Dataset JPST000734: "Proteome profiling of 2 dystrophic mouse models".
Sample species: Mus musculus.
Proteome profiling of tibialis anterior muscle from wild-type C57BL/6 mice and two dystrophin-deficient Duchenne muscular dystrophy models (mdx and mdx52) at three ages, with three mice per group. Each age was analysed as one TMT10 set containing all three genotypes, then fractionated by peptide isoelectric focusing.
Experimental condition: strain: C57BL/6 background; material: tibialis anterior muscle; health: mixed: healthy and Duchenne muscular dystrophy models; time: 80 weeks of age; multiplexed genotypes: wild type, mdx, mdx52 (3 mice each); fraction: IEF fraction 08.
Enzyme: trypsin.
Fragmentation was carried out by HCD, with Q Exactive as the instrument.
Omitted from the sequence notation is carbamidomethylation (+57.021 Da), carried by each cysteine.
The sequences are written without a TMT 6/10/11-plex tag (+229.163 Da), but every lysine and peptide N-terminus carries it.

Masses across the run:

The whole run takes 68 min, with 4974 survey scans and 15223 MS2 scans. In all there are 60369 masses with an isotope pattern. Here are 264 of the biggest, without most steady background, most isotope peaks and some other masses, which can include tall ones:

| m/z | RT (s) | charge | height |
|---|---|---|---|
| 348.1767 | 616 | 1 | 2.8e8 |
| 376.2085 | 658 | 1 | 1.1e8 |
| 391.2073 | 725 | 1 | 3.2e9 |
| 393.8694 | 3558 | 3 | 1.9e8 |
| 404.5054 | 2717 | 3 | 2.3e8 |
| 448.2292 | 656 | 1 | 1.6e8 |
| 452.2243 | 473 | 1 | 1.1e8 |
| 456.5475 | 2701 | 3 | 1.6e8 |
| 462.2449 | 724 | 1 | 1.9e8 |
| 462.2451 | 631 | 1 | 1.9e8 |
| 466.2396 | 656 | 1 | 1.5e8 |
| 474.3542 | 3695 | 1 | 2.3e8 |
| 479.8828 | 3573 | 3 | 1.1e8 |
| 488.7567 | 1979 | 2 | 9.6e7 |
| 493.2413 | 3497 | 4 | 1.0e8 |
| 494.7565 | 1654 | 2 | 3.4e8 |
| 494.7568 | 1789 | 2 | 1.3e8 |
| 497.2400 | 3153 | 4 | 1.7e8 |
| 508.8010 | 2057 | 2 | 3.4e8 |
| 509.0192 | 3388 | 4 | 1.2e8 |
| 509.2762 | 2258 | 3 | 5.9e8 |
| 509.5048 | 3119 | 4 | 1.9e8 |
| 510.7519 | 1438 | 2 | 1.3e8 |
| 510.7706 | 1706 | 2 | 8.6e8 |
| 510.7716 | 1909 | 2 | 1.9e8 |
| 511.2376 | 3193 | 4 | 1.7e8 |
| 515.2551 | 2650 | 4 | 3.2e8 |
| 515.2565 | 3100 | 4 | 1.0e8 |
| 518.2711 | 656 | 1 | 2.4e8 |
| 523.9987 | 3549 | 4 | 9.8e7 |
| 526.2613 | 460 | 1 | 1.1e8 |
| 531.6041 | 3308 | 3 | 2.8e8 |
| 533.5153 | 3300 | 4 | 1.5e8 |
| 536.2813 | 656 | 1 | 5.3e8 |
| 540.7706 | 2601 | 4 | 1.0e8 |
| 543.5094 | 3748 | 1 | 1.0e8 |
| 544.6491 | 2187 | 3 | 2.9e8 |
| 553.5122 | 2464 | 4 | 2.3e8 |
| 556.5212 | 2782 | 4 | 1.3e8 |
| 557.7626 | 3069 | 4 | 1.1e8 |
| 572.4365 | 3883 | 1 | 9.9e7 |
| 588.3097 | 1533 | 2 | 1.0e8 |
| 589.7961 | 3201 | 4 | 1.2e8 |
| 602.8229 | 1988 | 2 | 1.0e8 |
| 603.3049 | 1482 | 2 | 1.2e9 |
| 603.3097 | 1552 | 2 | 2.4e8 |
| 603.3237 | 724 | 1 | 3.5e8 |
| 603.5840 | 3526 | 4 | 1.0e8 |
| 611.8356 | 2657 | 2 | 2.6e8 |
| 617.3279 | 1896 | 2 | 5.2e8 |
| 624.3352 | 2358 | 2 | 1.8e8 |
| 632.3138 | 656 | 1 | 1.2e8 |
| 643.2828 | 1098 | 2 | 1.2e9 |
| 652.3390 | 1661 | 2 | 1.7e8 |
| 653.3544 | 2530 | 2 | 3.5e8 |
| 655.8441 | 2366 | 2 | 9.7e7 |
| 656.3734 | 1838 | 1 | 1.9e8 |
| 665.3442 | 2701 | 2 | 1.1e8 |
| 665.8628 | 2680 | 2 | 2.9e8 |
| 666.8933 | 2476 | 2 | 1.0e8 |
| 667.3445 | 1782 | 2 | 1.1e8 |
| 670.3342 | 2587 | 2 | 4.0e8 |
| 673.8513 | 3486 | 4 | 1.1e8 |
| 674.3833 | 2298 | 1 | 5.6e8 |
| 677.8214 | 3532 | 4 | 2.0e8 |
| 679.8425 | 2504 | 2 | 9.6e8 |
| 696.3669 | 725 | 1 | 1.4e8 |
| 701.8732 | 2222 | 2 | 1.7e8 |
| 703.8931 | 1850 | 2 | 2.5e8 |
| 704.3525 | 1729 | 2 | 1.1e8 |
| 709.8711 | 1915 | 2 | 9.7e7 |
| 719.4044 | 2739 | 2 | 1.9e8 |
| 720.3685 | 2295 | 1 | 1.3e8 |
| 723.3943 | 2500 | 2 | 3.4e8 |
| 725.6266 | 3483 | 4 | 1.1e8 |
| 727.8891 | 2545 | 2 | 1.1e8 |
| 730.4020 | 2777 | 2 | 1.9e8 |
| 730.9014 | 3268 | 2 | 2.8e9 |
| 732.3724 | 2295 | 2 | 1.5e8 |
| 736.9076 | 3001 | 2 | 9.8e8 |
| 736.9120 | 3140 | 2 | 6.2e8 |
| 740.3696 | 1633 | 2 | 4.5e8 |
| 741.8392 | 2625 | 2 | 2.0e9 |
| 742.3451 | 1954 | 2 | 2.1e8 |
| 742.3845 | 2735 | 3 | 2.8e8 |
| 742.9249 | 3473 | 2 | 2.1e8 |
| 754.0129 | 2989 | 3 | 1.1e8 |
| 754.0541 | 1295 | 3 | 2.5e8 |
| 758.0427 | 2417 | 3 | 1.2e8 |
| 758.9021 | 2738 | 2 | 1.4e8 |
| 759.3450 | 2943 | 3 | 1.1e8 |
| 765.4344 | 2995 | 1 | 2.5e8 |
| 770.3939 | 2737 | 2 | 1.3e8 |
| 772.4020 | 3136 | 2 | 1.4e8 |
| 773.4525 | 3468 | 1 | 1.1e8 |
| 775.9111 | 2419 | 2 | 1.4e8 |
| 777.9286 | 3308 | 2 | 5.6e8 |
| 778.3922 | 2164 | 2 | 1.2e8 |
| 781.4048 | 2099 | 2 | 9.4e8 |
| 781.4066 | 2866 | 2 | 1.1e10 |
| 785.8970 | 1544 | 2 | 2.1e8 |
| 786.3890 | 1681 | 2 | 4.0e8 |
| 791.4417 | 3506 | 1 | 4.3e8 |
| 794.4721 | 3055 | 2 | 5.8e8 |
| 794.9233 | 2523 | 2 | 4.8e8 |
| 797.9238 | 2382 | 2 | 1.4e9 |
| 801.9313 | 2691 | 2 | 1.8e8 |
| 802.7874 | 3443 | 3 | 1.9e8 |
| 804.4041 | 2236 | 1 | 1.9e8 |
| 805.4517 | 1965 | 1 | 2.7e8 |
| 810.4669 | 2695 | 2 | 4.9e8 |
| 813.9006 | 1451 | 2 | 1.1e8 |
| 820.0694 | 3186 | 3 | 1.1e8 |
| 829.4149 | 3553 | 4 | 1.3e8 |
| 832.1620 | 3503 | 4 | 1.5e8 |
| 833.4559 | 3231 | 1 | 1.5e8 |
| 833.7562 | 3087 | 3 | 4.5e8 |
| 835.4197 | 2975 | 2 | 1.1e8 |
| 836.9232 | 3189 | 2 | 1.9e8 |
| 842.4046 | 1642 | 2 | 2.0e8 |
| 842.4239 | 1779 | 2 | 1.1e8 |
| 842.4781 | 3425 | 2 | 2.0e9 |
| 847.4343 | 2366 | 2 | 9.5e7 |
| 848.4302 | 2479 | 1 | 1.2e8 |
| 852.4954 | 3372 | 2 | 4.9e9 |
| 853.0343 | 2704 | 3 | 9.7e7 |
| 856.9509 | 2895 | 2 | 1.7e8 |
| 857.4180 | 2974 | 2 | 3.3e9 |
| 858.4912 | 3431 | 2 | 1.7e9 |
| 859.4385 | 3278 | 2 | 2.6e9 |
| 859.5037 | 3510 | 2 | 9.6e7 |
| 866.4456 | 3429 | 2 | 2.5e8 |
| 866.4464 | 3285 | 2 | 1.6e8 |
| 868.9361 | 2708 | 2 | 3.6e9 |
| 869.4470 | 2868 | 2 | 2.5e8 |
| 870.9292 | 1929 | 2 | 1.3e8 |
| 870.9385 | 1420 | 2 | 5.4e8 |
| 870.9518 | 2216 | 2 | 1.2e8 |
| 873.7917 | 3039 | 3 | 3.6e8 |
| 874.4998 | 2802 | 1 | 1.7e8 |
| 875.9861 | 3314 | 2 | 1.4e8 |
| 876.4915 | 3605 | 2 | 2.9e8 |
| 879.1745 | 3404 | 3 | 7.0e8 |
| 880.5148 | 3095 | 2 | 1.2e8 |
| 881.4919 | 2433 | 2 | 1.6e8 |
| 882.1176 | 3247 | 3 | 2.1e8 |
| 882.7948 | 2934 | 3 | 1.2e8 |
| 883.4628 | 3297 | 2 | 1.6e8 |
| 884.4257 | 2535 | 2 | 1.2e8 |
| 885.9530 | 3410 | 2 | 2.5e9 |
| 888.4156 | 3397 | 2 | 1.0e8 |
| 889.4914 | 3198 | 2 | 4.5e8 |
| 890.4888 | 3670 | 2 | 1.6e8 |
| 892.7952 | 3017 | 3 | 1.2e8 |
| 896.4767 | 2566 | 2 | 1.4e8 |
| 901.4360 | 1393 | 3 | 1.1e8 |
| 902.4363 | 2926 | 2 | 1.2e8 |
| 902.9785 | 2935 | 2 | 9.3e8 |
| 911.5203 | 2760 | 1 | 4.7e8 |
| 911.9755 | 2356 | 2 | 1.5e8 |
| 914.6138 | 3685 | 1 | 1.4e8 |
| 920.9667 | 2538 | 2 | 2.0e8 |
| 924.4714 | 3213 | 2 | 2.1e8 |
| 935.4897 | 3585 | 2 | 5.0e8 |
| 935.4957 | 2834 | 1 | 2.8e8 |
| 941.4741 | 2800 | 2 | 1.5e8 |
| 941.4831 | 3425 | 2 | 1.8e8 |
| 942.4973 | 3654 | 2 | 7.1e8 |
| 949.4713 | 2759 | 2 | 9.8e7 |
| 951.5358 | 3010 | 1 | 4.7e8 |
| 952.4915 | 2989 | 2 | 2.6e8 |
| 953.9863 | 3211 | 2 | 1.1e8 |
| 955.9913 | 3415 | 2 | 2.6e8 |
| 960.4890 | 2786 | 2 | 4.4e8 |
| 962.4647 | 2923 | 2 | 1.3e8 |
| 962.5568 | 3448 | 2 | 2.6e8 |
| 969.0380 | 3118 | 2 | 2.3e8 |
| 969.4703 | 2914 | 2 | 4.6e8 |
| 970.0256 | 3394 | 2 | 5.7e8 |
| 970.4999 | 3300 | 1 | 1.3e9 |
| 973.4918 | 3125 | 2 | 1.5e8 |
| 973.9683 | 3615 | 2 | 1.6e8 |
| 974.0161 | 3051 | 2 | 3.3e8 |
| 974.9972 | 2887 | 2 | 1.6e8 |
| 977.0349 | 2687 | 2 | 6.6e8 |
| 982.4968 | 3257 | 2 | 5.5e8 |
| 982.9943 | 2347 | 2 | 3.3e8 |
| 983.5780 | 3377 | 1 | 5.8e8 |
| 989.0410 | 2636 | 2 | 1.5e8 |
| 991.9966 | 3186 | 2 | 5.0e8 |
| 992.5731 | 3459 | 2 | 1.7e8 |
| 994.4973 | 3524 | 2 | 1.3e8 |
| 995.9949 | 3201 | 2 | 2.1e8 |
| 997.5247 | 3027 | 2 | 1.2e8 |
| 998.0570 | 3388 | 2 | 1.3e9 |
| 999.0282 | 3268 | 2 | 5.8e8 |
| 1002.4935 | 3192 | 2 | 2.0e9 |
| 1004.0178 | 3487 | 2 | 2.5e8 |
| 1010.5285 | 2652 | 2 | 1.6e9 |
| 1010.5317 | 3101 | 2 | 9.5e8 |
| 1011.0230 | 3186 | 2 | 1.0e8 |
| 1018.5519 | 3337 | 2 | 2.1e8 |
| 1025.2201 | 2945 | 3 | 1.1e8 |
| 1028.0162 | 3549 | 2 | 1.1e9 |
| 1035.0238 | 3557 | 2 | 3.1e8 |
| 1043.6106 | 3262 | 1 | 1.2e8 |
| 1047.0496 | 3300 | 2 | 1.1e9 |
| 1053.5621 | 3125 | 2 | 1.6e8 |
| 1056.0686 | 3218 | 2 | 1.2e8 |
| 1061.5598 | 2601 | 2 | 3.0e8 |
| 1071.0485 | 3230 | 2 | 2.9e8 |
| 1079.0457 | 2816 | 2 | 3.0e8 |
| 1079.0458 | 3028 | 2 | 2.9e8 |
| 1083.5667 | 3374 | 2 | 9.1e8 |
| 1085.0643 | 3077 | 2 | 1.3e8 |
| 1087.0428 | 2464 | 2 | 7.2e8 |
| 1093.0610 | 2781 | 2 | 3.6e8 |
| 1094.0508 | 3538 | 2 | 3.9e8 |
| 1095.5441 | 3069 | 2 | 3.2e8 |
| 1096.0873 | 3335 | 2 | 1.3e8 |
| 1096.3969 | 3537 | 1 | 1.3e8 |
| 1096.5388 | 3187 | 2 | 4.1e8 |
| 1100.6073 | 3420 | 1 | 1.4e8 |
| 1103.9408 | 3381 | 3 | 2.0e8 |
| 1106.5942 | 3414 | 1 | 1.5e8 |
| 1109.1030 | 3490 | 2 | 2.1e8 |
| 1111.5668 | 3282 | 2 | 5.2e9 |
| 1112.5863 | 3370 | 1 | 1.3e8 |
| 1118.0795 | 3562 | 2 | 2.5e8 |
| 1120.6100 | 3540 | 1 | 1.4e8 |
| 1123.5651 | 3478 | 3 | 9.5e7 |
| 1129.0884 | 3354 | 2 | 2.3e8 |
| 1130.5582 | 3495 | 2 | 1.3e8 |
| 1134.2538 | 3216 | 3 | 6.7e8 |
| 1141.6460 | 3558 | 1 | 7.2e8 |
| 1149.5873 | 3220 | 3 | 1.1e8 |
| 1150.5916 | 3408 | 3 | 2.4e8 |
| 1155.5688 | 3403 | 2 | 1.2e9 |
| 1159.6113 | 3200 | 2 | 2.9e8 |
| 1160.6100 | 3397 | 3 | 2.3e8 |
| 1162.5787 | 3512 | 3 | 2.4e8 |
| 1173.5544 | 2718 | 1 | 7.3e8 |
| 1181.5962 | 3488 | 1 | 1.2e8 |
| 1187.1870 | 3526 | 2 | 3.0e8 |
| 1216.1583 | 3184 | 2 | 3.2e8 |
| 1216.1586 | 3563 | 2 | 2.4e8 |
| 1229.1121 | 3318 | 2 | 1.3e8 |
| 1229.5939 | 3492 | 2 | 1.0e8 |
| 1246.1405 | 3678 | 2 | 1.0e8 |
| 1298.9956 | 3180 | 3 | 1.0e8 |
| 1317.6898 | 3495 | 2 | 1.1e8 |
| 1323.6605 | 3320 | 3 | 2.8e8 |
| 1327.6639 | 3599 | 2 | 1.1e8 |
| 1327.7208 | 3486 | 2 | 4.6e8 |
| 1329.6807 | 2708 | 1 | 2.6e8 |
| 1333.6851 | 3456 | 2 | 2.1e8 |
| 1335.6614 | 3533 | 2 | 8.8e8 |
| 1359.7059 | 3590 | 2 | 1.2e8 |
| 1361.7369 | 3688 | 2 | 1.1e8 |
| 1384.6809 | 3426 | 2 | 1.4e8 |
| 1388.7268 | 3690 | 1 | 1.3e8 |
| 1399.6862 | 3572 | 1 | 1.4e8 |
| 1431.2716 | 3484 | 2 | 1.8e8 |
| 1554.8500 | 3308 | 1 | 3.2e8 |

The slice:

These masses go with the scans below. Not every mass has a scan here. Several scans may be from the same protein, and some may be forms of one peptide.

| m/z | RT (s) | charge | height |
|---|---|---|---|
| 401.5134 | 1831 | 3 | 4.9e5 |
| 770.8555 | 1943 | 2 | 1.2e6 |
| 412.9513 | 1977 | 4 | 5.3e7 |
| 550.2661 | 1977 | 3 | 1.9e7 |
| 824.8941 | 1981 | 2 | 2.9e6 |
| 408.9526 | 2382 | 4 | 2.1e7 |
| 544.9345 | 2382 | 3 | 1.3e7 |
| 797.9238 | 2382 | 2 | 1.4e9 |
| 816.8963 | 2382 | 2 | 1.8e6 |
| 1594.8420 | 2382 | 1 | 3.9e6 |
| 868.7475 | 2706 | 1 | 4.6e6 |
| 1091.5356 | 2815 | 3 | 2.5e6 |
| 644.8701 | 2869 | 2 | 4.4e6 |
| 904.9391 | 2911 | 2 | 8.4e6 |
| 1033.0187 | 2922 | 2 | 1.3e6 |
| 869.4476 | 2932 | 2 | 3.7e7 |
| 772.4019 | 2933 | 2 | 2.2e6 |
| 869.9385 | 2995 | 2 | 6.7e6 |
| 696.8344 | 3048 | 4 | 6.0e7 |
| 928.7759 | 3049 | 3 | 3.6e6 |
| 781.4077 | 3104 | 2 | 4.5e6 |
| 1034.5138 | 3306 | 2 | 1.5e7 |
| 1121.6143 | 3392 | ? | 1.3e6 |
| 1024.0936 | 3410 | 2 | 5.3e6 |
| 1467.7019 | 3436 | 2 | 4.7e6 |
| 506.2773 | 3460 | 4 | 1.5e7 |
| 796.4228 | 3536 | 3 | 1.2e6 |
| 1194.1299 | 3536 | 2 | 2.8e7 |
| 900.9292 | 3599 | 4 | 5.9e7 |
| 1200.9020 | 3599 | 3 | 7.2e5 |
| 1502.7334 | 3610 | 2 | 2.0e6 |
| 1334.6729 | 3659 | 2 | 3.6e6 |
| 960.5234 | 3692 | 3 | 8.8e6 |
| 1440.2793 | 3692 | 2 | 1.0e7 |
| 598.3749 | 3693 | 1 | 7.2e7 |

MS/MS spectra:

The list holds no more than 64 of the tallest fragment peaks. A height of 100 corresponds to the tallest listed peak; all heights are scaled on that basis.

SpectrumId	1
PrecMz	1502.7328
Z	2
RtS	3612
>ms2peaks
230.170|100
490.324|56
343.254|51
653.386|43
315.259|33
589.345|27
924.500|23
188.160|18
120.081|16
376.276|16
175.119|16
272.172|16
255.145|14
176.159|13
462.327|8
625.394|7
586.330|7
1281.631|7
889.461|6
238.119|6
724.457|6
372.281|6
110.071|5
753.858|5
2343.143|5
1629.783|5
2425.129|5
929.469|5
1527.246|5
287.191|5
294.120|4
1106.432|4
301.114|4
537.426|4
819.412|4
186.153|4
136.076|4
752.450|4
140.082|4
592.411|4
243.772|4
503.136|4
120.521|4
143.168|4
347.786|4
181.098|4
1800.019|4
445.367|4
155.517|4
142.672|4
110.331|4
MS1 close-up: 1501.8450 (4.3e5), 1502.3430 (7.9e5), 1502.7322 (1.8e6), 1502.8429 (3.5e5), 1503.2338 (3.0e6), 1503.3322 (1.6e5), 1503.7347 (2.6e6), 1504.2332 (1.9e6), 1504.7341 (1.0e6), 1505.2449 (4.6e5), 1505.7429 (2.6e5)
Sequences that fit:
  LFYVGDGANDFCPM[+15.9949]GLLAGGDVAFPR: 90%
Ions assigned: {"175.119": "y1", "272.172": "y2", "589.345": "y5", "889.461": "y9", "343.254": "b1", "490.324": "b2", "653.386": "b3", "752.450": "b4", "924.500": "b6", "1281.631": "b10", "255.145": "y2-NH3", "315.259": "a1", "462.327": "a2", "625.394": "a3", "724.457": "a4", "301.114": "internal AND", "120.081": "immonium F", "136.076": "immonium Y", "230.170": "whole tag"}

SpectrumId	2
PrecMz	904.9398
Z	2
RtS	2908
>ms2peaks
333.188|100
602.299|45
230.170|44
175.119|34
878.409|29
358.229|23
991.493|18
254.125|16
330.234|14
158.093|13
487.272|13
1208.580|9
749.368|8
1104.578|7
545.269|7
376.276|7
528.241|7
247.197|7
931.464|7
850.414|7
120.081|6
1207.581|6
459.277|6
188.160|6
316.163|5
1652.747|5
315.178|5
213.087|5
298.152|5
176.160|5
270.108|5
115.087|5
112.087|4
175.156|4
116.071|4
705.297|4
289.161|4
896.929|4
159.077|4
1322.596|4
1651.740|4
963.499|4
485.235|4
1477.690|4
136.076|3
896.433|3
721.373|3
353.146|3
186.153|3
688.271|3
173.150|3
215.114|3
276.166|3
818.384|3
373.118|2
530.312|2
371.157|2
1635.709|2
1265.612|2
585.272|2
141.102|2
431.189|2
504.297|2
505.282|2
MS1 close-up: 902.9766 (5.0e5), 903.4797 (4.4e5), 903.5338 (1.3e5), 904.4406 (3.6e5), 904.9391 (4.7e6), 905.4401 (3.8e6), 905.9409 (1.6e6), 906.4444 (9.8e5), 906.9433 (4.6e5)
Sequences that fit:
  QEDFELLCPDGTR: 99%
Ions assigned: {"175.119": "y1", "276.166": "y2", "333.188": "y3", "545.269": "y5", "705.297": "y6", "818.384": "y7", "931.464": "y8", "1207.581": "y10", "1322.596": "y11", "358.229": "b1", "487.272": "b2", "602.299": "b3", "749.368": "b4", "878.409": "b5", "991.493": "b6", "1104.578": "b7", "158.093": "y1-NH3", "315.178": "y3-H2O", "316.163": "y3-NH3", "431.189": "y4-NH3", "528.241": "y5-NH3", "688.271": "y6-NH3", "585.272": "b3-NH3", "330.234": "a1", "459.277": "a2", "721.373": "a4", "850.414": "a5", "963.499": "a6", "896.433": "parent-NH3(2+)", "159.077": "internal GT", "213.087": "internal PD", "270.108": "internal PDG", "371.157": "internal PDGT", "373.118": "internal CPD", "112.087": "immonium R-NH3", "120.081": "immonium F", "230.170": "whole tag", "896.929": "parent-NH3(2+) isotope", "1208.580": "y10 isotope"}

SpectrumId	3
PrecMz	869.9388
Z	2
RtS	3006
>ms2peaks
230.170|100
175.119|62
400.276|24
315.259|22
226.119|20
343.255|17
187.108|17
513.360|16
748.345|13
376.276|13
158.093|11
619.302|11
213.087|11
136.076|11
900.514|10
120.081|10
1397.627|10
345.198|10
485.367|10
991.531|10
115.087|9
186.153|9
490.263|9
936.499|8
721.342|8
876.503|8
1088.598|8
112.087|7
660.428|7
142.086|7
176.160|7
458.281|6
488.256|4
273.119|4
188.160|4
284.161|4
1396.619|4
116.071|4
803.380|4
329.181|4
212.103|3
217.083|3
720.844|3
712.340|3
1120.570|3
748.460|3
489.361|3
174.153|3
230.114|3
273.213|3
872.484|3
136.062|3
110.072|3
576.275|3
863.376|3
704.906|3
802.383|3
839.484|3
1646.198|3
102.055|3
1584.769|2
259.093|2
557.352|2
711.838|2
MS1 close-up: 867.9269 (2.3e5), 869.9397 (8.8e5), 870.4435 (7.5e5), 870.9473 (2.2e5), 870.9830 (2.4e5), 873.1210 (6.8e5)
Sequences that fit:
  IGIFSEN[+0.9840]EEVTDR: 99%
Ions assigned: {"175.119": "y1", "490.263": "y4", "619.302": "y5", "748.345": "y6", "863.376": "y7", "1396.619": "y12", "343.255": "b1", "400.276": "b2", "513.360": "b3", "660.428": "b4", "876.503": "b6", "991.531": "b7", "1120.570": "b8", "158.093": "y1-NH3", "273.119": "y2-NH3", "315.259": "a1", "485.367": "a3", "217.083": "internal SE", "259.093": "internal EE", "102.055": "immonium E", "112.087": "immonium R-NH3", "120.081": "immonium F", "230.170": "whole tag"}

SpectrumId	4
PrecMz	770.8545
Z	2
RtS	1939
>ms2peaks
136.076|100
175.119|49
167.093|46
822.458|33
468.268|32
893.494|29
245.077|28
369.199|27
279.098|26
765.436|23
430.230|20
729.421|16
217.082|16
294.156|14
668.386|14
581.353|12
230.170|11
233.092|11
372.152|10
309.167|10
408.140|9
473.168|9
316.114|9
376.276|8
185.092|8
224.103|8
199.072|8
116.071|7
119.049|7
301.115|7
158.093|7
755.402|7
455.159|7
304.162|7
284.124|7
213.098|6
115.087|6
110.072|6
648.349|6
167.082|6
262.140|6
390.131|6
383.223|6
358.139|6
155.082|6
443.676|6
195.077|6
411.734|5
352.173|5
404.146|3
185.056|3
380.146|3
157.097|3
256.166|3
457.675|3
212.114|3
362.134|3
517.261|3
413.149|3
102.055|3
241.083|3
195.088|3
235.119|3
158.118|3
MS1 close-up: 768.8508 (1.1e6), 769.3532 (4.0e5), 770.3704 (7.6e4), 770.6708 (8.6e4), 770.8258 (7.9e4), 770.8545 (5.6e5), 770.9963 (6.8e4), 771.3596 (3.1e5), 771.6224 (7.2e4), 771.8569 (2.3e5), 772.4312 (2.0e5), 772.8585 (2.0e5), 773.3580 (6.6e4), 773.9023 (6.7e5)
Sequences that fit: no reliable match

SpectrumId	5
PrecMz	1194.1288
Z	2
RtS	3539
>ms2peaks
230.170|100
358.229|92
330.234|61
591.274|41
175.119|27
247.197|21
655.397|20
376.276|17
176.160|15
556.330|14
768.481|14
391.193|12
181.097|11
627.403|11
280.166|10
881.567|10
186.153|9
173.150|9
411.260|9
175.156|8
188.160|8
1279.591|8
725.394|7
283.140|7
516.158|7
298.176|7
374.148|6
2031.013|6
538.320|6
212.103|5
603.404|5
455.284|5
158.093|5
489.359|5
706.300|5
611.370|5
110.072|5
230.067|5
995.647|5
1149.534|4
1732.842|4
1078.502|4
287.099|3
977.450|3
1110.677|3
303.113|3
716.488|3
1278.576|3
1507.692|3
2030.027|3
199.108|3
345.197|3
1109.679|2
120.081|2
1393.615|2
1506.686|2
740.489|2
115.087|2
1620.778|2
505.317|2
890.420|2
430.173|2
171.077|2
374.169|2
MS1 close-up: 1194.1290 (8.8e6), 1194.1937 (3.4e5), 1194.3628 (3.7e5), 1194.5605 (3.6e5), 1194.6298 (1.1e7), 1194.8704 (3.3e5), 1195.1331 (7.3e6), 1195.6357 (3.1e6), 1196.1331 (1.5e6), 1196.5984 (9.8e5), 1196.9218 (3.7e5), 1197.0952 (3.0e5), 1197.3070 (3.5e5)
Sequences that fit:
  QPTVLILDEATSALDAESER: 99%
Ions assigned: {"175.119": "y1", "391.193": "y3", "591.274": "y5", "706.300": "y6", "890.420": "y8", "977.450": "y9", "1078.502": "y10", "1149.534": "y11", "1278.576": "y12", "1393.615": "y13", "1506.686": "y14", "2030.027": "y19", "358.229": "b1", "455.284": "b2", "556.330": "b3", "655.397": "b4", "768.481": "b5", "881.567": "b6", "1109.679": "b8", "158.093": "y1-NH3", "374.169": "y3-NH3", "538.320": "b3-H2O", "330.234": "a1", "627.403": "a4", "740.489": "a5", "181.097": "internal PT-H2O", "199.108": "internal PT", "280.166": "internal PTV-H2O", "298.176": "internal PTV", "411.260": "internal PTVL", "230.170": "whole tag", "1110.677": "b8 isotope", "1507.692": "y14 isotope"}

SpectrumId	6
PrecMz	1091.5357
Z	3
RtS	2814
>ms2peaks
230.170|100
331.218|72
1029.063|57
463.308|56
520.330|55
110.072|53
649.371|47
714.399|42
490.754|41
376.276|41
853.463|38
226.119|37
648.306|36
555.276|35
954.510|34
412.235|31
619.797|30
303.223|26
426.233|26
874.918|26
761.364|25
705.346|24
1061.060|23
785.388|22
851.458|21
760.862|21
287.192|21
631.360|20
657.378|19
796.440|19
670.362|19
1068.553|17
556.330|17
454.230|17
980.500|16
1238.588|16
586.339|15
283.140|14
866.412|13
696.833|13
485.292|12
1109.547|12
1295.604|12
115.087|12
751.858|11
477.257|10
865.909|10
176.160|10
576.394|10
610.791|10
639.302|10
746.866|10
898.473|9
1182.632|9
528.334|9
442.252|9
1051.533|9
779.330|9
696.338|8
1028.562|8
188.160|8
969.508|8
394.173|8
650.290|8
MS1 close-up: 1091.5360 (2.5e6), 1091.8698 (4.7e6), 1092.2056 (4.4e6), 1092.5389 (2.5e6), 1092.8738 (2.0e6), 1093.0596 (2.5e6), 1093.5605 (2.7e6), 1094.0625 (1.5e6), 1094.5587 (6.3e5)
Sequences that fit:
  TPGATGHEEEGPQLDVEDLNTGFEGSK: 99%
Ions assigned: {"376.276": "y1", "463.308": "y2", "520.330": "y3", "649.371": "y4", "796.440": "y5", "853.463": "y6", "954.510": "y7", "1068.553": "y8", "331.218": "b1", "485.292": "b3", "556.330": "b4", "657.378": "b5", "714.399": "b6", "851.458": "b7", "426.233": "b7(2+)", "980.500": "b8", "490.754": "b8(2+)", "1109.547": "b9", "555.276": "b9(2+)", "1238.588": "b10", "619.797": "b10(2+)", "1295.604": "b11", "648.306": "b11(2+)", "696.833": "b12(2+)", "760.862": "b13(2+)", "874.918": "b15(2+)", "631.360": "y4-H2O", "1051.533": "y8-NH3", "610.791": "b10-H2O(2+)", "639.302": "b11-H2O(2+)", "751.858": "b13-H2O(2+)", "865.909": "b15-H2O(2+)", "866.412": "b15-NH3(2+)", "303.223": "a1", "528.334": "a4", "226.119": "internal PQ", "283.140": "internal GPQ", "454.230": "internal PQLD", "110.072": "immonium H", "230.170": "whole tag", "761.364": "b13(2+) isotope"}

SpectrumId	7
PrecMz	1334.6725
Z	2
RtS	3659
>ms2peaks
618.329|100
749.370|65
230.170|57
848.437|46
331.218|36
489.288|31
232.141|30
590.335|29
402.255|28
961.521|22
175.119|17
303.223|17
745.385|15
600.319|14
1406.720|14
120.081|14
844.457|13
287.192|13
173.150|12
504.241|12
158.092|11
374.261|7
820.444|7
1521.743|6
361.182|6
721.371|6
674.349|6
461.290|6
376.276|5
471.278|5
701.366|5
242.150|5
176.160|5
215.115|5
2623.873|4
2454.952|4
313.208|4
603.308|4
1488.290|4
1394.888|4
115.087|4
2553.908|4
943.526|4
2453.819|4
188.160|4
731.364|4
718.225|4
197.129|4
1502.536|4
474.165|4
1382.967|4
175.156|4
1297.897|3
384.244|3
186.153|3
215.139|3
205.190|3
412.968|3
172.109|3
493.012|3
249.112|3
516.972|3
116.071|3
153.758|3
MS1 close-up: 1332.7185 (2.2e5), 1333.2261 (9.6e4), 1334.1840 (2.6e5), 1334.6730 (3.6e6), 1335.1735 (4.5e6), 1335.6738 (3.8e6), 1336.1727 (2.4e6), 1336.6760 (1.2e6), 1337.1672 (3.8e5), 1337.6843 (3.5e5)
Sequences that fit:
  TASEMVLADDNFSTIVAAVE[+14.0157]EGR: 85%
Ions assigned: {"175.119": "y1", "232.141": "y2", "361.182": "y3", "504.241": "y4", "603.308": "y5", "674.349": "y6", "745.385": "y7", "844.457": "y8", "1406.720": "y13", "1521.743": "y14", "331.218": "b1", "402.255": "b2", "489.288": "b3", "618.329": "b4", "749.370": "b5", "848.437": "b6", "961.521": "b7", "158.092": "y1-NH3", "215.115": "y2-NH3", "384.244": "b2-H2O", "471.278": "b3-H2O", "600.319": "b4-H2O", "731.364": "b5-H2O", "303.223": "a1", "374.261": "a2", "461.290": "a3", "590.335": "a4", "721.371": "a5", "820.444": "a6", "197.129": "internal TI-H2O", "215.139": "internal TI", "242.150": "internal VAA", "120.081": "immonium F", "230.170": "whole tag"}

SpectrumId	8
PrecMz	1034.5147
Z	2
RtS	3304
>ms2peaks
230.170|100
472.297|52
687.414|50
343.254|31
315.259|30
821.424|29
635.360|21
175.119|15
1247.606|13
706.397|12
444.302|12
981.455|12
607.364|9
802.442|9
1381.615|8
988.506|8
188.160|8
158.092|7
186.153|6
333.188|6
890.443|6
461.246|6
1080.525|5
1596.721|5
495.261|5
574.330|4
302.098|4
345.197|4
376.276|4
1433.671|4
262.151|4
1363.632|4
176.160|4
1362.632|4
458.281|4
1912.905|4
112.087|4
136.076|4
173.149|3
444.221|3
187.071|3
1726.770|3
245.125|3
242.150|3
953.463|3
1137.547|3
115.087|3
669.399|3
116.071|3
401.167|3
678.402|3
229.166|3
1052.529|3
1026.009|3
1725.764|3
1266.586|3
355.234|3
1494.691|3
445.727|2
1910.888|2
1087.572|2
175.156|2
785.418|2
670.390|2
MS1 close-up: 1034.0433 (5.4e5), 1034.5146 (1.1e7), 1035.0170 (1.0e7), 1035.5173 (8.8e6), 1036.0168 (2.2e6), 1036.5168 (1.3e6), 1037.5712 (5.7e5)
Sequences that fit:
  IEYADCVGEDLLQASR: 99%
Ions assigned: {"175.119": "y1", "262.151": "y2", "333.188": "y3", "461.246": "y4", "574.330": "y5", "687.414": "y6", "802.442": "y7", "988.506": "y9", "1087.572": "y10", "1247.606": "y11", "1362.632": "y12", "1433.671": "y13", "1596.721": "y14", "1725.764": "y15", "343.254": "b1", "472.297": "b2", "635.360": "b3", "706.397": "b4", "821.424": "b5", "981.455": "b6", "1080.525": "b7", "1137.547": "b8", "1266.586": "b9", "1381.615": "b10", "1494.691": "b11", "158.092": "y1-NH3", "245.125": "y2-NH3", "444.221": "y4-NH3", "669.399": "y6-H2O", "670.390": "y6-NH3", "785.418": "y7-NH3", "315.259": "a1", "444.302": "a2", "607.364": "a3", "678.402": "a4", "953.463": "a6", "1052.529": "a7", "1026.009": "parent-NH3(2+)", "187.071": "internal AD", "242.150": "internal LQ", "302.098": "internal GED", "355.234": "internal LLQ", "401.167": "internal VGED", "112.087": "immonium R-NH3", "136.076": "immonium Y", "230.170": "whole tag", "1363.632": "y12 isotope", "1726.770": "y15 isotope"}

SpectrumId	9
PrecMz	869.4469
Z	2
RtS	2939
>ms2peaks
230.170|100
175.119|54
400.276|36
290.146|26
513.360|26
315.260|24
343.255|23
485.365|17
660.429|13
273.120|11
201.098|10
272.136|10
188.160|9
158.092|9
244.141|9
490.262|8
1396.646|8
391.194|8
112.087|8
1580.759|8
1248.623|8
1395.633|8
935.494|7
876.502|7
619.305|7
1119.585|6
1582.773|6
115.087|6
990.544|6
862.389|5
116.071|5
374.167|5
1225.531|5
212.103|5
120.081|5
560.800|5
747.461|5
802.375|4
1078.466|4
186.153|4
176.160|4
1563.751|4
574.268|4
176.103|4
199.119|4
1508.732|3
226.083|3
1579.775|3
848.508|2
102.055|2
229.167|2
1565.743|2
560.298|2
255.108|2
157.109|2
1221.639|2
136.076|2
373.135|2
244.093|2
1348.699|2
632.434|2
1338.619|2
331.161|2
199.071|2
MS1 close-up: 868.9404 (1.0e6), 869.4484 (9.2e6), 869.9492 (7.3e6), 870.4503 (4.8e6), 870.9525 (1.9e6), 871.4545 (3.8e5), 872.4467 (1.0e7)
Relative to scan 3, this peptide measures about 0.98 Da lighter. Shared peaks include that scan's b1, b2, b3, b4, b6, y1, y4 and y5. Moved by the same mass: scan 3's b7 to 990.544, b8 to 1119.585, y7 to 862.389, y12 to 1395.633.
Sequences that fit:
  IGIFSENEEVTDR: 99%
Ions assigned: {"175.119": "y1", "290.146": "y2", "391.194": "y3", "490.262": "y4", "619.305": "y5", "862.389": "y7", "1078.466": "y9", "1225.531": "y10", "1338.619": "y11", "1395.633": "y12", "343.255": "b1", "400.276": "b2", "513.360": "b3", "660.429": "b4", "747.461": "b5", "876.502": "b6", "990.544": "b7", "1119.585": "b8", "1248.623": "b9", "157.109": "y1-H2O", "158.092": "y1-NH3", "272.136": "y2-H2O", "273.120": "y2-NH3", "374.167": "y3-NH3", "315.260": "a1", "485.365": "a3", "632.434": "a4", "848.508": "a6", "226.083": "internal EN-H2O", "244.093": "internal EN", "373.135": "internal ENE", "102.055": "immonium E", "112.087": "immonium R-NH3", "120.081": "immonium F", "230.170": "whole tag", "1396.646": "y12 isotope"}

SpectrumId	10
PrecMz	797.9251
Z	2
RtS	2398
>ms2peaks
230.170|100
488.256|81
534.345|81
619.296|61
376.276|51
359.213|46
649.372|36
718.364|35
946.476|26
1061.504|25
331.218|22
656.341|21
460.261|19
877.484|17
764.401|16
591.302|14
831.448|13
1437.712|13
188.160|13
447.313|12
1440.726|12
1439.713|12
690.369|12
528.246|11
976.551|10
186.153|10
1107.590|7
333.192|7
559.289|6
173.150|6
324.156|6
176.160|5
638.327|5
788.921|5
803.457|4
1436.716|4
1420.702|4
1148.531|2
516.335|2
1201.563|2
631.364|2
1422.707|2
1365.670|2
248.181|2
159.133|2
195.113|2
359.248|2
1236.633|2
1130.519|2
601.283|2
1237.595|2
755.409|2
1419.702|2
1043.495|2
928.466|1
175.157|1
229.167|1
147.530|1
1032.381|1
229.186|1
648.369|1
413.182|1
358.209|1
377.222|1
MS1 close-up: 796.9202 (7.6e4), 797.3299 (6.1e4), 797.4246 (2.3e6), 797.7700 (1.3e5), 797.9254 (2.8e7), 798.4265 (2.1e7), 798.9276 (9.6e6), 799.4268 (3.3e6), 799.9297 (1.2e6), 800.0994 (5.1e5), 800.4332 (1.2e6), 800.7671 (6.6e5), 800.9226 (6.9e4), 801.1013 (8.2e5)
Sequences that fit:
  EEMVLDDSAK: 99%
Ions assigned: {"376.276": "y1", "447.313": "y2", "534.345": "y3", "649.372": "y4", "764.401": "y5", "877.484": "y6", "976.551": "y7", "1107.590": "y8", "1236.633": "y9", "359.213": "b1", "488.256": "b2", "619.296": "b3", "718.364": "b4", "831.448": "b5", "946.476": "b6", "1061.504": "b7", "1148.531": "b8", "359.248": "y1-NH3", "516.335": "y3-H2O", "631.364": "y4-H2O", "601.283": "b3-H2O", "928.466": "b6-H2O", "1043.495": "b7-H2O", "1130.519": "b8-H2O", "1201.563": "b9-H2O", "331.218": "a1", "460.261": "a2", "591.302": "a3", "690.369": "a4", "803.457": "a5", "788.921": "parent-H2O(2+)", "230.170": "whole tag"}

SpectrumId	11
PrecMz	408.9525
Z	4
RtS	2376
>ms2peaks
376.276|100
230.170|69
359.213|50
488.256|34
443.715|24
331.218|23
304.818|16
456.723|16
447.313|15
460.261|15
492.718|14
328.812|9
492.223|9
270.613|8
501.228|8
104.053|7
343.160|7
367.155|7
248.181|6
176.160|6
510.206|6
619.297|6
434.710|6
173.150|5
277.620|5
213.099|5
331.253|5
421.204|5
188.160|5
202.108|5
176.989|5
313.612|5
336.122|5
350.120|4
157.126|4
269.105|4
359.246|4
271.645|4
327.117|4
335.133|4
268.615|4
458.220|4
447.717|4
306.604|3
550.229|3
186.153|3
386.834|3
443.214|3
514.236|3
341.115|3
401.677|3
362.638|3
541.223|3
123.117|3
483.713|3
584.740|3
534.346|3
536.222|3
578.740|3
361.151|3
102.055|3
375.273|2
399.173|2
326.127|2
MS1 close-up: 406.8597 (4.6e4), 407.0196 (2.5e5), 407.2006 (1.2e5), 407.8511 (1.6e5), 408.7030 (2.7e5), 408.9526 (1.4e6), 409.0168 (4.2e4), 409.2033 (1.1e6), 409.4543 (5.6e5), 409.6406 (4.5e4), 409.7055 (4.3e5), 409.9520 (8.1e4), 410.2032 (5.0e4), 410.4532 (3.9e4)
Against scan 10, this peptide measures about 37.95 Da heavier. The peaks in common include scan 10's b1, b2, b3, y1, y2 and y3.
Sequences that fit:
  EEMVLDDSAK, carrying a calcium ion in place of two protons (+37.947 Da) at an undetermined site: 90%
Ions assigned: {"376.276": "y1", "447.313": "y2", "534.346": "y3", "401.677": "y5(2+)", "458.220": "y6(2+)", "359.213": "b1", "488.256": "b2", "619.297": "b3", "359.246": "y1-NH3", "331.218": "a1", "460.261": "a2", "102.055": "immonium E", "104.053": "immonium M", "230.170": "whole tag"}

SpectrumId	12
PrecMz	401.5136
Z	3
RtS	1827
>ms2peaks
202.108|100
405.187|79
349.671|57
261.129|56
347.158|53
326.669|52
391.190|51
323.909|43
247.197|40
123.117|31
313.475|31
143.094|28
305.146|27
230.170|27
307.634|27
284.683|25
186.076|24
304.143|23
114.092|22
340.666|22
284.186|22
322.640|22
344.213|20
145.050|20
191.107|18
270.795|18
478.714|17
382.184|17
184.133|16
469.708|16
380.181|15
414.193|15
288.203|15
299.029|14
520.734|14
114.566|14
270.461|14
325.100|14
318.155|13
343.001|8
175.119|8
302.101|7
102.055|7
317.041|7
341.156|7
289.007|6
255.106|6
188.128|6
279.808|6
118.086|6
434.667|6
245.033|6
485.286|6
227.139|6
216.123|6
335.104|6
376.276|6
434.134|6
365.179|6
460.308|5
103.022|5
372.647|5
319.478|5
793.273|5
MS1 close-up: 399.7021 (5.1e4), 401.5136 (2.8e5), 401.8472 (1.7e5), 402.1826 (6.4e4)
Sequences that fit: no peptide assigned

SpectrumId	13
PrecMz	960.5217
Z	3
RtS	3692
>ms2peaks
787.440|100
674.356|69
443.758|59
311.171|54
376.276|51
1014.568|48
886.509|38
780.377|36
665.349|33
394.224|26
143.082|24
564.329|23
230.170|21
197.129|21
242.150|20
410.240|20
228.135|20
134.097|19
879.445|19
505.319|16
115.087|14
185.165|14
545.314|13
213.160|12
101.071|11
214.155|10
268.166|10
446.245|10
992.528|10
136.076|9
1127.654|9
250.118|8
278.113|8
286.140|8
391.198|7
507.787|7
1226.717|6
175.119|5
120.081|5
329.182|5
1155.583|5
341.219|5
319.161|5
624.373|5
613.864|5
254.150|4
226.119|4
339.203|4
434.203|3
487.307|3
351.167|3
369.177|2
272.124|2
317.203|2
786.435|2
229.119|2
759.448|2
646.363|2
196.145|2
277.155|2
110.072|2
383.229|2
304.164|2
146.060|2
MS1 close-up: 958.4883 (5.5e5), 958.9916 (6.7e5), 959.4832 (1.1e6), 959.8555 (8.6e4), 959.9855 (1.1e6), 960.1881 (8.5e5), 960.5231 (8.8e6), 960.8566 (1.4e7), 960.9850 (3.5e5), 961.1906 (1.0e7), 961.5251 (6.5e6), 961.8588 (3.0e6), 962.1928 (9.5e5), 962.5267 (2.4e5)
Sequences that fit:
  SEVELVQIVIDGVNYLVDCEK: 99%
Ions assigned: {"376.276": "y1", "505.319": "y2", "665.349": "y3", "780.377": "y4", "879.445": "y5", "992.528": "y6", "1155.583": "y7", "317.203": "b1", "446.245": "b2", "545.314": "b3", "674.356": "b4", "787.440": "b5", "886.509": "b6", "1014.568": "b7", "1127.654": "b8", "1226.717": "b9", "487.307": "y2-H2O", "646.363": "a4", "759.448": "a5", "185.165": "internal LV-CO", "213.160": "internal LV", "214.155": "internal QI-CO", "228.135": "internal VQ", "229.119": "internal EV", "242.150": "internal QI", "250.118": "internal NY-CO", "272.124": "internal DGV", "277.155": "internal YL", "278.113": "internal NY", "286.140": "internal IDG", "341.219": "internal LVQ", "391.198": "internal NYL", "434.203": "internal GVNY", "101.071": "immonium Q", "136.076": "immonium Y", "230.170": "whole tag"}

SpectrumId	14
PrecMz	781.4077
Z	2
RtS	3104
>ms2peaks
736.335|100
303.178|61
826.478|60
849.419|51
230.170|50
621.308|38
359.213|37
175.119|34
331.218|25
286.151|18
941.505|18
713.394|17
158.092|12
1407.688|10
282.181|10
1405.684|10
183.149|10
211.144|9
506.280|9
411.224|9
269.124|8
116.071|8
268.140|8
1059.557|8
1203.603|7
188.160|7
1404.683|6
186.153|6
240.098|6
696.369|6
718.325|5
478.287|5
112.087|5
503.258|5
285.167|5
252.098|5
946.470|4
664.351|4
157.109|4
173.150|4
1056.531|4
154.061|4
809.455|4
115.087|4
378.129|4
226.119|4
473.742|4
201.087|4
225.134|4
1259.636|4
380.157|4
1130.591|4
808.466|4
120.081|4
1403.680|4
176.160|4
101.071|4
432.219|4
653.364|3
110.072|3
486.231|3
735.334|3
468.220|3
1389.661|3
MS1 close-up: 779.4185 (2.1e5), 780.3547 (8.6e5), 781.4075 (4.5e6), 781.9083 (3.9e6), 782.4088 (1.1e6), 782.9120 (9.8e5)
Sequences that fit:
  EFDDLPLAEQR: 99%
Ions assigned: {"175.119": "y1", "303.178": "y2", "432.219": "y3", "503.258": "y4", "713.394": "y6", "826.478": "y7", "941.505": "y8", "1056.531": "y9", "1203.603": "y10", "359.213": "b1", "506.280": "b2", "621.308": "b3", "736.335": "b4", "849.419": "b5", "946.470": "b6", "1059.557": "b7", "1130.591": "b8", "1259.636": "b9", "157.109": "y1-H2O", "158.092": "y1-NH3", "285.167": "y2-H2O", "286.151": "y2-NH3", "486.231": "y4-NH3", "696.369": "y6-NH3", "808.466": "y7-H2O", "809.455": "y7-NH3", "718.325": "b4-H2O", "331.218": "a1", "478.287": "a2", "183.149": "internal LP-CO", "201.087": "internal AE", "211.144": "internal LP", "282.181": "internal PLA", "378.129": "internal FDD", "411.224": "internal PLAE", "101.071": "immonium Q", "112.087": "immonium R-NH3", "120.081": "immonium F", "230.170": "whole tag"}

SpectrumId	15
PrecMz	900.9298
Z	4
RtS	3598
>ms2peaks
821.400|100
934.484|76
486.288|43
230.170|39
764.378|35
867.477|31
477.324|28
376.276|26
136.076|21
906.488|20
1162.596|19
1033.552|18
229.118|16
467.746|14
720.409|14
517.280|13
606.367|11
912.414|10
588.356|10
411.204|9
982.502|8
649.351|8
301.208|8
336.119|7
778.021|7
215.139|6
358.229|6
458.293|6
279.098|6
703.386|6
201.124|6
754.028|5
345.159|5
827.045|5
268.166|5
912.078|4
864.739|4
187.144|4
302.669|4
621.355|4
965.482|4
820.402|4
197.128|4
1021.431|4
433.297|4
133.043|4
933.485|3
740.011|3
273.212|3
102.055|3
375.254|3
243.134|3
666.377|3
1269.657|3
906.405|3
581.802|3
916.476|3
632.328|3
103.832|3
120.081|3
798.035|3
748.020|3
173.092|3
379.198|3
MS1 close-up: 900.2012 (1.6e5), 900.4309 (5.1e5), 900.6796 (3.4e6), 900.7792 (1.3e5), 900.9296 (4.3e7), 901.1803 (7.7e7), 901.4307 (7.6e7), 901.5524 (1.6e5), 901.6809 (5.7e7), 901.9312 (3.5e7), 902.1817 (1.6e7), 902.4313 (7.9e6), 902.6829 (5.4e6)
Sequences that fit:
  AGQYDGLVELATICALCNDSSLDFNETK with a calcium ion in place of two protons (+37.947 Da); the site is not settled: 90%
Ions assigned: {"376.276": "y1", "477.324": "y2", "606.367": "y3", "720.409": "y4", "867.477": "y5", "982.502": "y6", "1269.657": "y9", "301.208": "b1", "358.229": "b2", "486.288": "b3", "649.351": "b4", "764.378": "b5", "821.400": "b6", "934.484": "b7", "1033.552": "b8", "1162.596": "b9", "588.356": "y3-H2O", "703.386": "y4-NH3", "965.482": "y6-NH3", "632.328": "b4-NH3", "916.476": "b7-H2O", "273.212": "a1", "458.293": "a3", "621.355": "a4", "906.488": "a7", "173.092": "internal AT", "187.144": "internal TI-CO", "197.128": "internal TI-H2O", "201.124": "internal SL", "215.139": "internal TI", "229.118": "internal VE", "243.134": "internal EL", "279.098": "internal YD", "336.119": "internal YDG", "345.159": "internal ICA", "102.055": "immonium E", "120.081": "immonium F", "133.043": "immonium C(cam)", "136.076": "immonium Y", "230.170": "whole tag"}

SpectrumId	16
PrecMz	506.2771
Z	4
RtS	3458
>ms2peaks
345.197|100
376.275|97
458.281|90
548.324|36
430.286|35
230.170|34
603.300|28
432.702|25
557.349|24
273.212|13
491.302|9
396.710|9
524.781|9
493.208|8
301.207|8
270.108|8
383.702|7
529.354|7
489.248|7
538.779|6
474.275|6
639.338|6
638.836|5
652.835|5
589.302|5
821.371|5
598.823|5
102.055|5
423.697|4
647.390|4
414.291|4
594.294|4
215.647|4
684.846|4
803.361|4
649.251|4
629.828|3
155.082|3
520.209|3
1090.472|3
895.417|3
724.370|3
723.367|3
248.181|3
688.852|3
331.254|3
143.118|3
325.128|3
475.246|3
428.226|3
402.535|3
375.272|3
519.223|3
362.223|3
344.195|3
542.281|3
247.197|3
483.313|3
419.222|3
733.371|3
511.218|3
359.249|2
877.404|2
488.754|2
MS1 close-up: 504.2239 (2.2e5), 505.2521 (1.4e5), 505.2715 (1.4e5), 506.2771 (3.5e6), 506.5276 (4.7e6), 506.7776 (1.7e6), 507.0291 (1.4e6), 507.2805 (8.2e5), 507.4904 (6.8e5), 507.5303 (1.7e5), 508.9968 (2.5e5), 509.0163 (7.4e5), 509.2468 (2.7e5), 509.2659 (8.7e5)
Sequences that fit: unassigned

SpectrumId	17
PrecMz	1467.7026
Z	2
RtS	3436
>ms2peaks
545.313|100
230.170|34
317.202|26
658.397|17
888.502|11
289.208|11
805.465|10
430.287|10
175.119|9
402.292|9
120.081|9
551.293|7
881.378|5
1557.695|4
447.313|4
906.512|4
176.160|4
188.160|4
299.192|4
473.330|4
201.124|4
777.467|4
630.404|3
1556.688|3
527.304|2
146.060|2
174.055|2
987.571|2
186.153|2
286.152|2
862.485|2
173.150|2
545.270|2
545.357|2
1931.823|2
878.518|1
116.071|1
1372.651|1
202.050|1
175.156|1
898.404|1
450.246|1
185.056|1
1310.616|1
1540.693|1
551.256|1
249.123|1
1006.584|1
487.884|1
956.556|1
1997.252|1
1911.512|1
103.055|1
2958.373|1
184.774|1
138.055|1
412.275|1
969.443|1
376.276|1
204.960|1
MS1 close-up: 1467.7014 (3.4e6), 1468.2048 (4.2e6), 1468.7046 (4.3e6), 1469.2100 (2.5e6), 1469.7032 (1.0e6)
Sequences that fit:
  SLDIFTVGGSGDGEVTNSAW[+31.9898]ETFQR: 85%
Ions assigned: {"175.119": "y1", "450.246": "y3", "551.293": "y4", "898.404": "y6", "969.443": "y7", "1556.688": "y13", "317.202": "b1", "430.287": "b2", "545.313": "b3", "658.397": "b4", "805.465": "b5", "906.512": "b6", "286.152": "y2-NH3", "881.378": "y6-NH3", "412.275": "b2-H2O", "527.304": "b3-H2O", "888.502": "b6-H2O", "987.571": "b7-H2O", "289.208": "a1", "402.292": "a2", "630.404": "a4", "777.467": "a5", "878.518": "a6", "201.124": "internal TV", "249.123": "internal FT", "120.081": "immonium F", "230.170": "whole tag", "1557.695": "y13 isotope"}

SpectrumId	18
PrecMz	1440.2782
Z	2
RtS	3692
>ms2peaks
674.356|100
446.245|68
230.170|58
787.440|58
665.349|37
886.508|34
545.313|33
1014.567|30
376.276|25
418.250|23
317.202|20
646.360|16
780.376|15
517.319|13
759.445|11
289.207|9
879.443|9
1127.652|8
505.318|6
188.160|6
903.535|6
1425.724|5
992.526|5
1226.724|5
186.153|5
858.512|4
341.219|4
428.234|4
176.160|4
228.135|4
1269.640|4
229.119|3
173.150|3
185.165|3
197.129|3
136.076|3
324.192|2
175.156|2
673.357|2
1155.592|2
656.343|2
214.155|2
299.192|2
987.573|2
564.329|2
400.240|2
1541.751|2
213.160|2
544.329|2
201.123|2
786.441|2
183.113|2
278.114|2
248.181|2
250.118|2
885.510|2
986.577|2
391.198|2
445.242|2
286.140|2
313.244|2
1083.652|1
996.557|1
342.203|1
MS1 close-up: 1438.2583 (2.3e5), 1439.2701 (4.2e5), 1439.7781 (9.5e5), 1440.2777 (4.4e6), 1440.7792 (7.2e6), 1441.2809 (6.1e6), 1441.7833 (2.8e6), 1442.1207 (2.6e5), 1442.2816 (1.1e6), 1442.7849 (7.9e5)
The same neutral mass as scan 13, in a different charge state and at about the same time. Shared peaks include scan 13's b9, y1, y2, y3, y4, y5, y6 and y7.
Sequences that fit:
  SEVELVQIVIDGVNYLVDCEK: 99%
Ions assigned: {"376.276": "y1", "505.318": "y2", "665.349": "y3", "780.376": "y4", "879.443": "y5", "992.526": "y6", "1155.592": "y7", "1269.640": "y8", "1425.724": "y10", "317.202": "b1", "446.245": "b2", "545.313": "b3", "674.356": "b4", "787.440": "b5", "886.508": "b6", "1014.567": "b7", "1127.652": "b8", "1226.724": "b9", "428.234": "b2-H2O", "656.343": "b4-H2O", "996.557": "b7-H2O", "289.207": "a1", "418.250": "a2", "517.319": "a3", "646.360": "a4", "759.445": "a5", "858.512": "a6", "986.577": "a7", "185.165": "internal LV-CO", "201.123": "internal EV-CO", "213.160": "internal LV", "228.135": "internal VQ", "229.119": "internal EV", "250.118": "internal NY-CO", "278.114": "internal NY", "286.140": "internal IDG", "324.192": "internal VEL-H2O", "341.219": "internal LVQ", "342.203": "internal VEL", "391.198": "internal NYL", "136.076": "immonium Y", "230.170": "whole tag"}

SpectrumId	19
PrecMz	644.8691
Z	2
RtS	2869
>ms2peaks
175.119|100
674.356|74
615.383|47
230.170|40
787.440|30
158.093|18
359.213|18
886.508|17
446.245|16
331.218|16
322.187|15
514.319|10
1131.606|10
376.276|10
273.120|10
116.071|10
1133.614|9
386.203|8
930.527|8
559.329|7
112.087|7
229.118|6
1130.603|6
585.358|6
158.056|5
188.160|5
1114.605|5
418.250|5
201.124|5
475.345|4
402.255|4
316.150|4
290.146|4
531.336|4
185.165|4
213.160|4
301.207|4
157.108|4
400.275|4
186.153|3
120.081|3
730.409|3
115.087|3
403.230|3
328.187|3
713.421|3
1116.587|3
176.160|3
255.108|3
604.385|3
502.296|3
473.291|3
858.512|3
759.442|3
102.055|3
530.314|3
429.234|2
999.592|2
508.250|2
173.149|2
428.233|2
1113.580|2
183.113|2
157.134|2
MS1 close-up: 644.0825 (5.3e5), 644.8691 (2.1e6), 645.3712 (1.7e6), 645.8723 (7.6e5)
Sequences that fit:
  ESIDLVLDR: 99%
Ions assigned: {"175.119": "y1", "290.146": "y2", "403.230": "y3", "502.296": "y4", "615.383": "y5", "730.409": "y6", "930.527": "y8", "359.213": "b1", "446.245": "b2", "559.329": "b3", "674.356": "b4", "787.440": "b5", "886.508": "b6", "999.592": "b7", "157.108": "y1-H2O", "158.093": "y1-NH3", "273.120": "y2-NH3", "386.203": "y3-NH3", "428.233": "b2-H2O", "331.218": "a1", "418.250": "a2", "531.336": "a3", "759.442": "a5", "858.512": "a6", "183.113": "internal SI-H2O", "185.165": "internal LV-CO", "201.124": "internal SI", "213.160": "internal LV", "229.118": "internal ID", "316.150": "internal SID", "328.187": "internal DLV", "429.234": "internal SIDL", "102.055": "immonium E", "112.087": "immonium R-NH3", "230.170": "whole tag"}

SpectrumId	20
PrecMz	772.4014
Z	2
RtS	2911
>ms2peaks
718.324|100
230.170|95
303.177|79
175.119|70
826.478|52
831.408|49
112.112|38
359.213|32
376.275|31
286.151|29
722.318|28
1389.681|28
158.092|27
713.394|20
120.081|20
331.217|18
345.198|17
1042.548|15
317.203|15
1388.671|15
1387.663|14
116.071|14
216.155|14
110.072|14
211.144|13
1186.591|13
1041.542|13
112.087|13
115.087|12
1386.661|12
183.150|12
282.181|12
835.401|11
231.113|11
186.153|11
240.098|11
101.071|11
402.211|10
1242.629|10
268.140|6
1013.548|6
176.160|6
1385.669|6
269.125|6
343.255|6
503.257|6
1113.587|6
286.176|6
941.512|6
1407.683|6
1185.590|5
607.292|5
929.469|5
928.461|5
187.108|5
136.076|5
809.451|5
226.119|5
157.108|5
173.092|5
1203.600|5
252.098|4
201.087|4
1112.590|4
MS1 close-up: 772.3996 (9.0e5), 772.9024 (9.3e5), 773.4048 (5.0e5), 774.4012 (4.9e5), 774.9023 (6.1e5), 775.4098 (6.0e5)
Relative to scan 14, this peptide measures about 18.01 Da lighter. Shared peaks include that scan's b1, y1, y2, y4, y6, y7 and y8. Moved by the same mass: scan 14's b4 to 718.324, b5 to 831.408, b6 to 928.461, b7 to 1041.542, b8 to 1112.590.
Sequences that fit:
  EFD[-18.0106]DLPLAEQR: 80%
  EFDD[-18.0106]LPLAEQR: 5%
Positional isomers that this scan does not fully resolve.
Ions assigned (first sequence): {"175.119": "y1", "303.177": "y2", "503.257": "y4", "713.394": "y6", "826.478": "y7", "941.512": "y8", "1185.590": "y10", "359.213": "b1", "718.324": "b4", "831.408": "b5", "928.461": "b6", "1041.542": "b7", "1112.590": "b8", "157.108": "y1-H2O", "158.092": "y1-NH3", "286.151": "y2-NH3", "809.451": "y7-NH3", "331.217": "a1", "1013.548": "a7", "173.092": "internal AE-CO", "183.150": "internal LP-CO", "201.087": "internal AE", "211.144": "internal LP", "282.181": "internal PLA", "101.071": "immonium Q", "112.087": "immonium R-NH3", "120.081": "immonium F", "230.170": "whole tag", "929.469": "b6 isotope", "1042.548": "b7 isotope", "1113.587": "b8 isotope"}

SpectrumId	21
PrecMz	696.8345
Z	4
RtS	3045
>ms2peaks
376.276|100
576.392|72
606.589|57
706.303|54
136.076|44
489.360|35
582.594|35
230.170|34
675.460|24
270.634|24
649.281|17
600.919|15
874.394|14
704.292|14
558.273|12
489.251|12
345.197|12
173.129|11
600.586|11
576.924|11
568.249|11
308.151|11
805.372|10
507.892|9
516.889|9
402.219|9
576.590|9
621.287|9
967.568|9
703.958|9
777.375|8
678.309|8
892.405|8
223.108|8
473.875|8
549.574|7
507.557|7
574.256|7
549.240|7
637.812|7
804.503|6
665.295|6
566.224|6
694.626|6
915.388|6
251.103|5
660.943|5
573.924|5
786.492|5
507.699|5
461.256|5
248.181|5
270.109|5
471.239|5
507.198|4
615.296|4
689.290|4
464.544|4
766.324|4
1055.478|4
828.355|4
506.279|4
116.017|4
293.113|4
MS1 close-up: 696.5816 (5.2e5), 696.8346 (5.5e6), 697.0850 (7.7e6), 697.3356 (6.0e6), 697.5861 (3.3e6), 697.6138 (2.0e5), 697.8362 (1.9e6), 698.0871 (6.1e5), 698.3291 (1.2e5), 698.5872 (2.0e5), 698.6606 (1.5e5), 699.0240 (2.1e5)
Sequences that fit:
  DGSCGVSYVVQEPGDYEVSIK with a calcium ion in place of two protons (+37.947 Da) (unlocalised): 90%
Ions assigned: {"376.276": "y1", "489.360": "y2", "576.392": "y3", "675.460": "y4", "804.503": "y5", "967.568": "y6", "637.812": "y9(2+)", "345.197": "b1", "402.219": "b2", "489.251": "b3", "649.281": "b4", "706.303": "b5", "805.372": "b6", "892.405": "b7", "786.492": "y5-H2O", "471.239": "b3-H2O", "874.394": "b7-H2O", "461.256": "a3", "621.287": "a4", "678.309": "a5", "777.375": "a6", "223.108": "internal SY-CO", "251.103": "internal SY", "293.113": "internal YE", "136.076": "immonium Y", "230.170": "whole tag"}

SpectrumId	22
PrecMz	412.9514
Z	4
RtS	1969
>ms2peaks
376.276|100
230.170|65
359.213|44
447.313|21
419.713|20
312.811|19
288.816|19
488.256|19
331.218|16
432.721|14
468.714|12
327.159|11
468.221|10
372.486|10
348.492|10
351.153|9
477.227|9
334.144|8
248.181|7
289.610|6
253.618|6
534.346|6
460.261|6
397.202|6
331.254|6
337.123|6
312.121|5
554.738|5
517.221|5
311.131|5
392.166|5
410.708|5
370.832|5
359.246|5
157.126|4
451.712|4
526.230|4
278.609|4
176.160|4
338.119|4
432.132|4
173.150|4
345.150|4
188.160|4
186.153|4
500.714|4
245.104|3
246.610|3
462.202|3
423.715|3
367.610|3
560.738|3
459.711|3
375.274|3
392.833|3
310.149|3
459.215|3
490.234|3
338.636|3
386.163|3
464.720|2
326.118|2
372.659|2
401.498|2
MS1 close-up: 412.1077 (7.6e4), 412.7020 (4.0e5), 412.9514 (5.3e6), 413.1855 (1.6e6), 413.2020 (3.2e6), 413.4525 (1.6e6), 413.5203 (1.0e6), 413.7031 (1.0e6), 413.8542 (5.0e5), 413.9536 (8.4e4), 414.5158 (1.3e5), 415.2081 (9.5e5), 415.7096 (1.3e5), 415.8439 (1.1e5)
Relative to scan 11, the neutral mass is about 16.00 Da heavier. Recurring here: that scan's b1, b2, y1, y2 and y3.
Sequences that fit:
  EEM[+15.9949]VLDDSAK, carrying a calcium ion in place of two protons (+37.947 Da) at an undetermined site: 90%
Ions assigned: {"376.276": "y1", "447.313": "y2", "534.346": "y3", "359.213": "b1", "488.256": "b2", "359.246": "y1-NH3", "331.218": "a1", "460.261": "a2", "230.170": "whole tag"}

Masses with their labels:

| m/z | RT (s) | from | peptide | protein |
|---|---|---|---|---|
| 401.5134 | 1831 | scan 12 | unknown | - |
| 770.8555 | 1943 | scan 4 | unknown | - |
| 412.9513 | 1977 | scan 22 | EEM[+15.9949]VLDDSAK + a calcium ion in place of two protons (+37.947 Da) (site open) | Atp2a1 |
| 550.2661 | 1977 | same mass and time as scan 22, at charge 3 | EEM[+15.9949]VLDDSAK with a calcium ion in place of two protons (+37.947 Da); the site is not settled | Atp2a1 |
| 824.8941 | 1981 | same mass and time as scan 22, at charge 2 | EEM[+15.9949]VLDDSAK with a calcium ion in place of two protons (+37.947 Da); the site is not settled | Atp2a1 |
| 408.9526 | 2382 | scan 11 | EEMVLDDSAK with a calcium ion in place of two protons (+37.947 Da); the site is not settled | Atp2a1 |
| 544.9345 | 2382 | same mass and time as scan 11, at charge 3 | EEMVLDDSAK, carrying a calcium ion in place of two protons (+37.947 Da) at an undetermined site | Atp2a1 |
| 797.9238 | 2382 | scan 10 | EEMVLDDSAK | Atp2a1 |
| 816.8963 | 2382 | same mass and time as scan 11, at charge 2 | EEMVLDDSAK and a calcium ion in place of two protons (+37.947 Da), position not fixed by the fragments | Atp2a1 |
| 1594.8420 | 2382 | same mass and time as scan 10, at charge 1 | EEMVLDDSAK | Atp2a1 |
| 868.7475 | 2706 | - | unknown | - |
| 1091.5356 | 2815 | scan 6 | TPGATGHEEEGPQLDVEDLNTGFEGSK | Srl |
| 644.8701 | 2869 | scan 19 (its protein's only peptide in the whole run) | ESIDLVLDR | Tuba8 (rests on one peptide) |
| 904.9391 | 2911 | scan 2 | QEDFELLCPDGTR | Tf |
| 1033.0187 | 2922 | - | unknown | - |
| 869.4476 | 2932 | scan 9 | IGIFSENEEVTDR | Atp2a1 |
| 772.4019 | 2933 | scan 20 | EFD[-18.0106]DLPLAEQR (site uncertain) | Atp2a1 |
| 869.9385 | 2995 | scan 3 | IGIFSEN[+0.9840]EEVTDR | Atp2a1 |
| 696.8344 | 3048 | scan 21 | DGSCGVSYVVQEPGDYEVSIK + a calcium ion in place of two protons (+37.947 Da) (site open) | Flnc |
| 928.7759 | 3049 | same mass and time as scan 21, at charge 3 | DGSCGVSYVVQEPGDYEVSIK + a calcium ion in place of two protons (+37.947 Da) (site open) | Flnc |
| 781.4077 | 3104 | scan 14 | EFDDLPLAEQR | Atp2a1 |
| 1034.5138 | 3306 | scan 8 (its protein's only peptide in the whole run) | IEYADCVGEDLLQASR | Gfm2 (rests on one peptide) |
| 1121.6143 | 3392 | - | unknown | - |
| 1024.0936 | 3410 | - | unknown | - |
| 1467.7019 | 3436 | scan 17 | SLDIFTVGGSGDGEVTNSAW[+31.9898]ETFQR | Lamb1 |
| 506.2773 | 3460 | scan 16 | unknown | - |
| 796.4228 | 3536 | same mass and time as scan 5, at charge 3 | QPTVLILDEATSALDAESER | Abcb8 |
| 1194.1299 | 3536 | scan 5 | QPTVLILDEATSALDAESER | Abcb8 |
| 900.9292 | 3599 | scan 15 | AGQYDGLVELATICALCNDSSLDFNETK, carrying a calcium ion in place of two protons (+37.947 Da) at an undetermined site | Atp2a1 |
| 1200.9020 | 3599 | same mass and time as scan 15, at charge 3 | AGQYDGLVELATICALCNDSSLDFNETK with a calcium ion in place of two protons (+37.947 Da); the site is not settled | Atp2a1 |
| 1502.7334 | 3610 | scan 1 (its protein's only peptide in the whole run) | LFYVGDGANDFCPM[+15.9949]GLLAGGDVAFPR | Phospho1 (rests on one peptide) |
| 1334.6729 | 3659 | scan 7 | TASEMVLADDNFSTIVAAVE[+14.0157]EGR | Atp2a1 (or a close relative) |
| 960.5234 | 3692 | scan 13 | SEVELVQIVIDGVNYLVDCEK | Ckmt2 |
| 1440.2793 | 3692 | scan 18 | SEVELVQIVIDGVNYLVDCEK | Ckmt2 |
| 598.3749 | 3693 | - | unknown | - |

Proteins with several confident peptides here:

- Scans 3, 7, 9, 10, 11, 14, 15, 20 and 22: 5 peptides of Sarcoplasmic/endoplasmic reticulum calcium ATPase 1 (Atp2a1, Q8R429). These scans cover residues 404-431, 574-583, 639-651, 657-667 and 729-751 of its 994 residues. 1 of the peptides could also come from a close relative.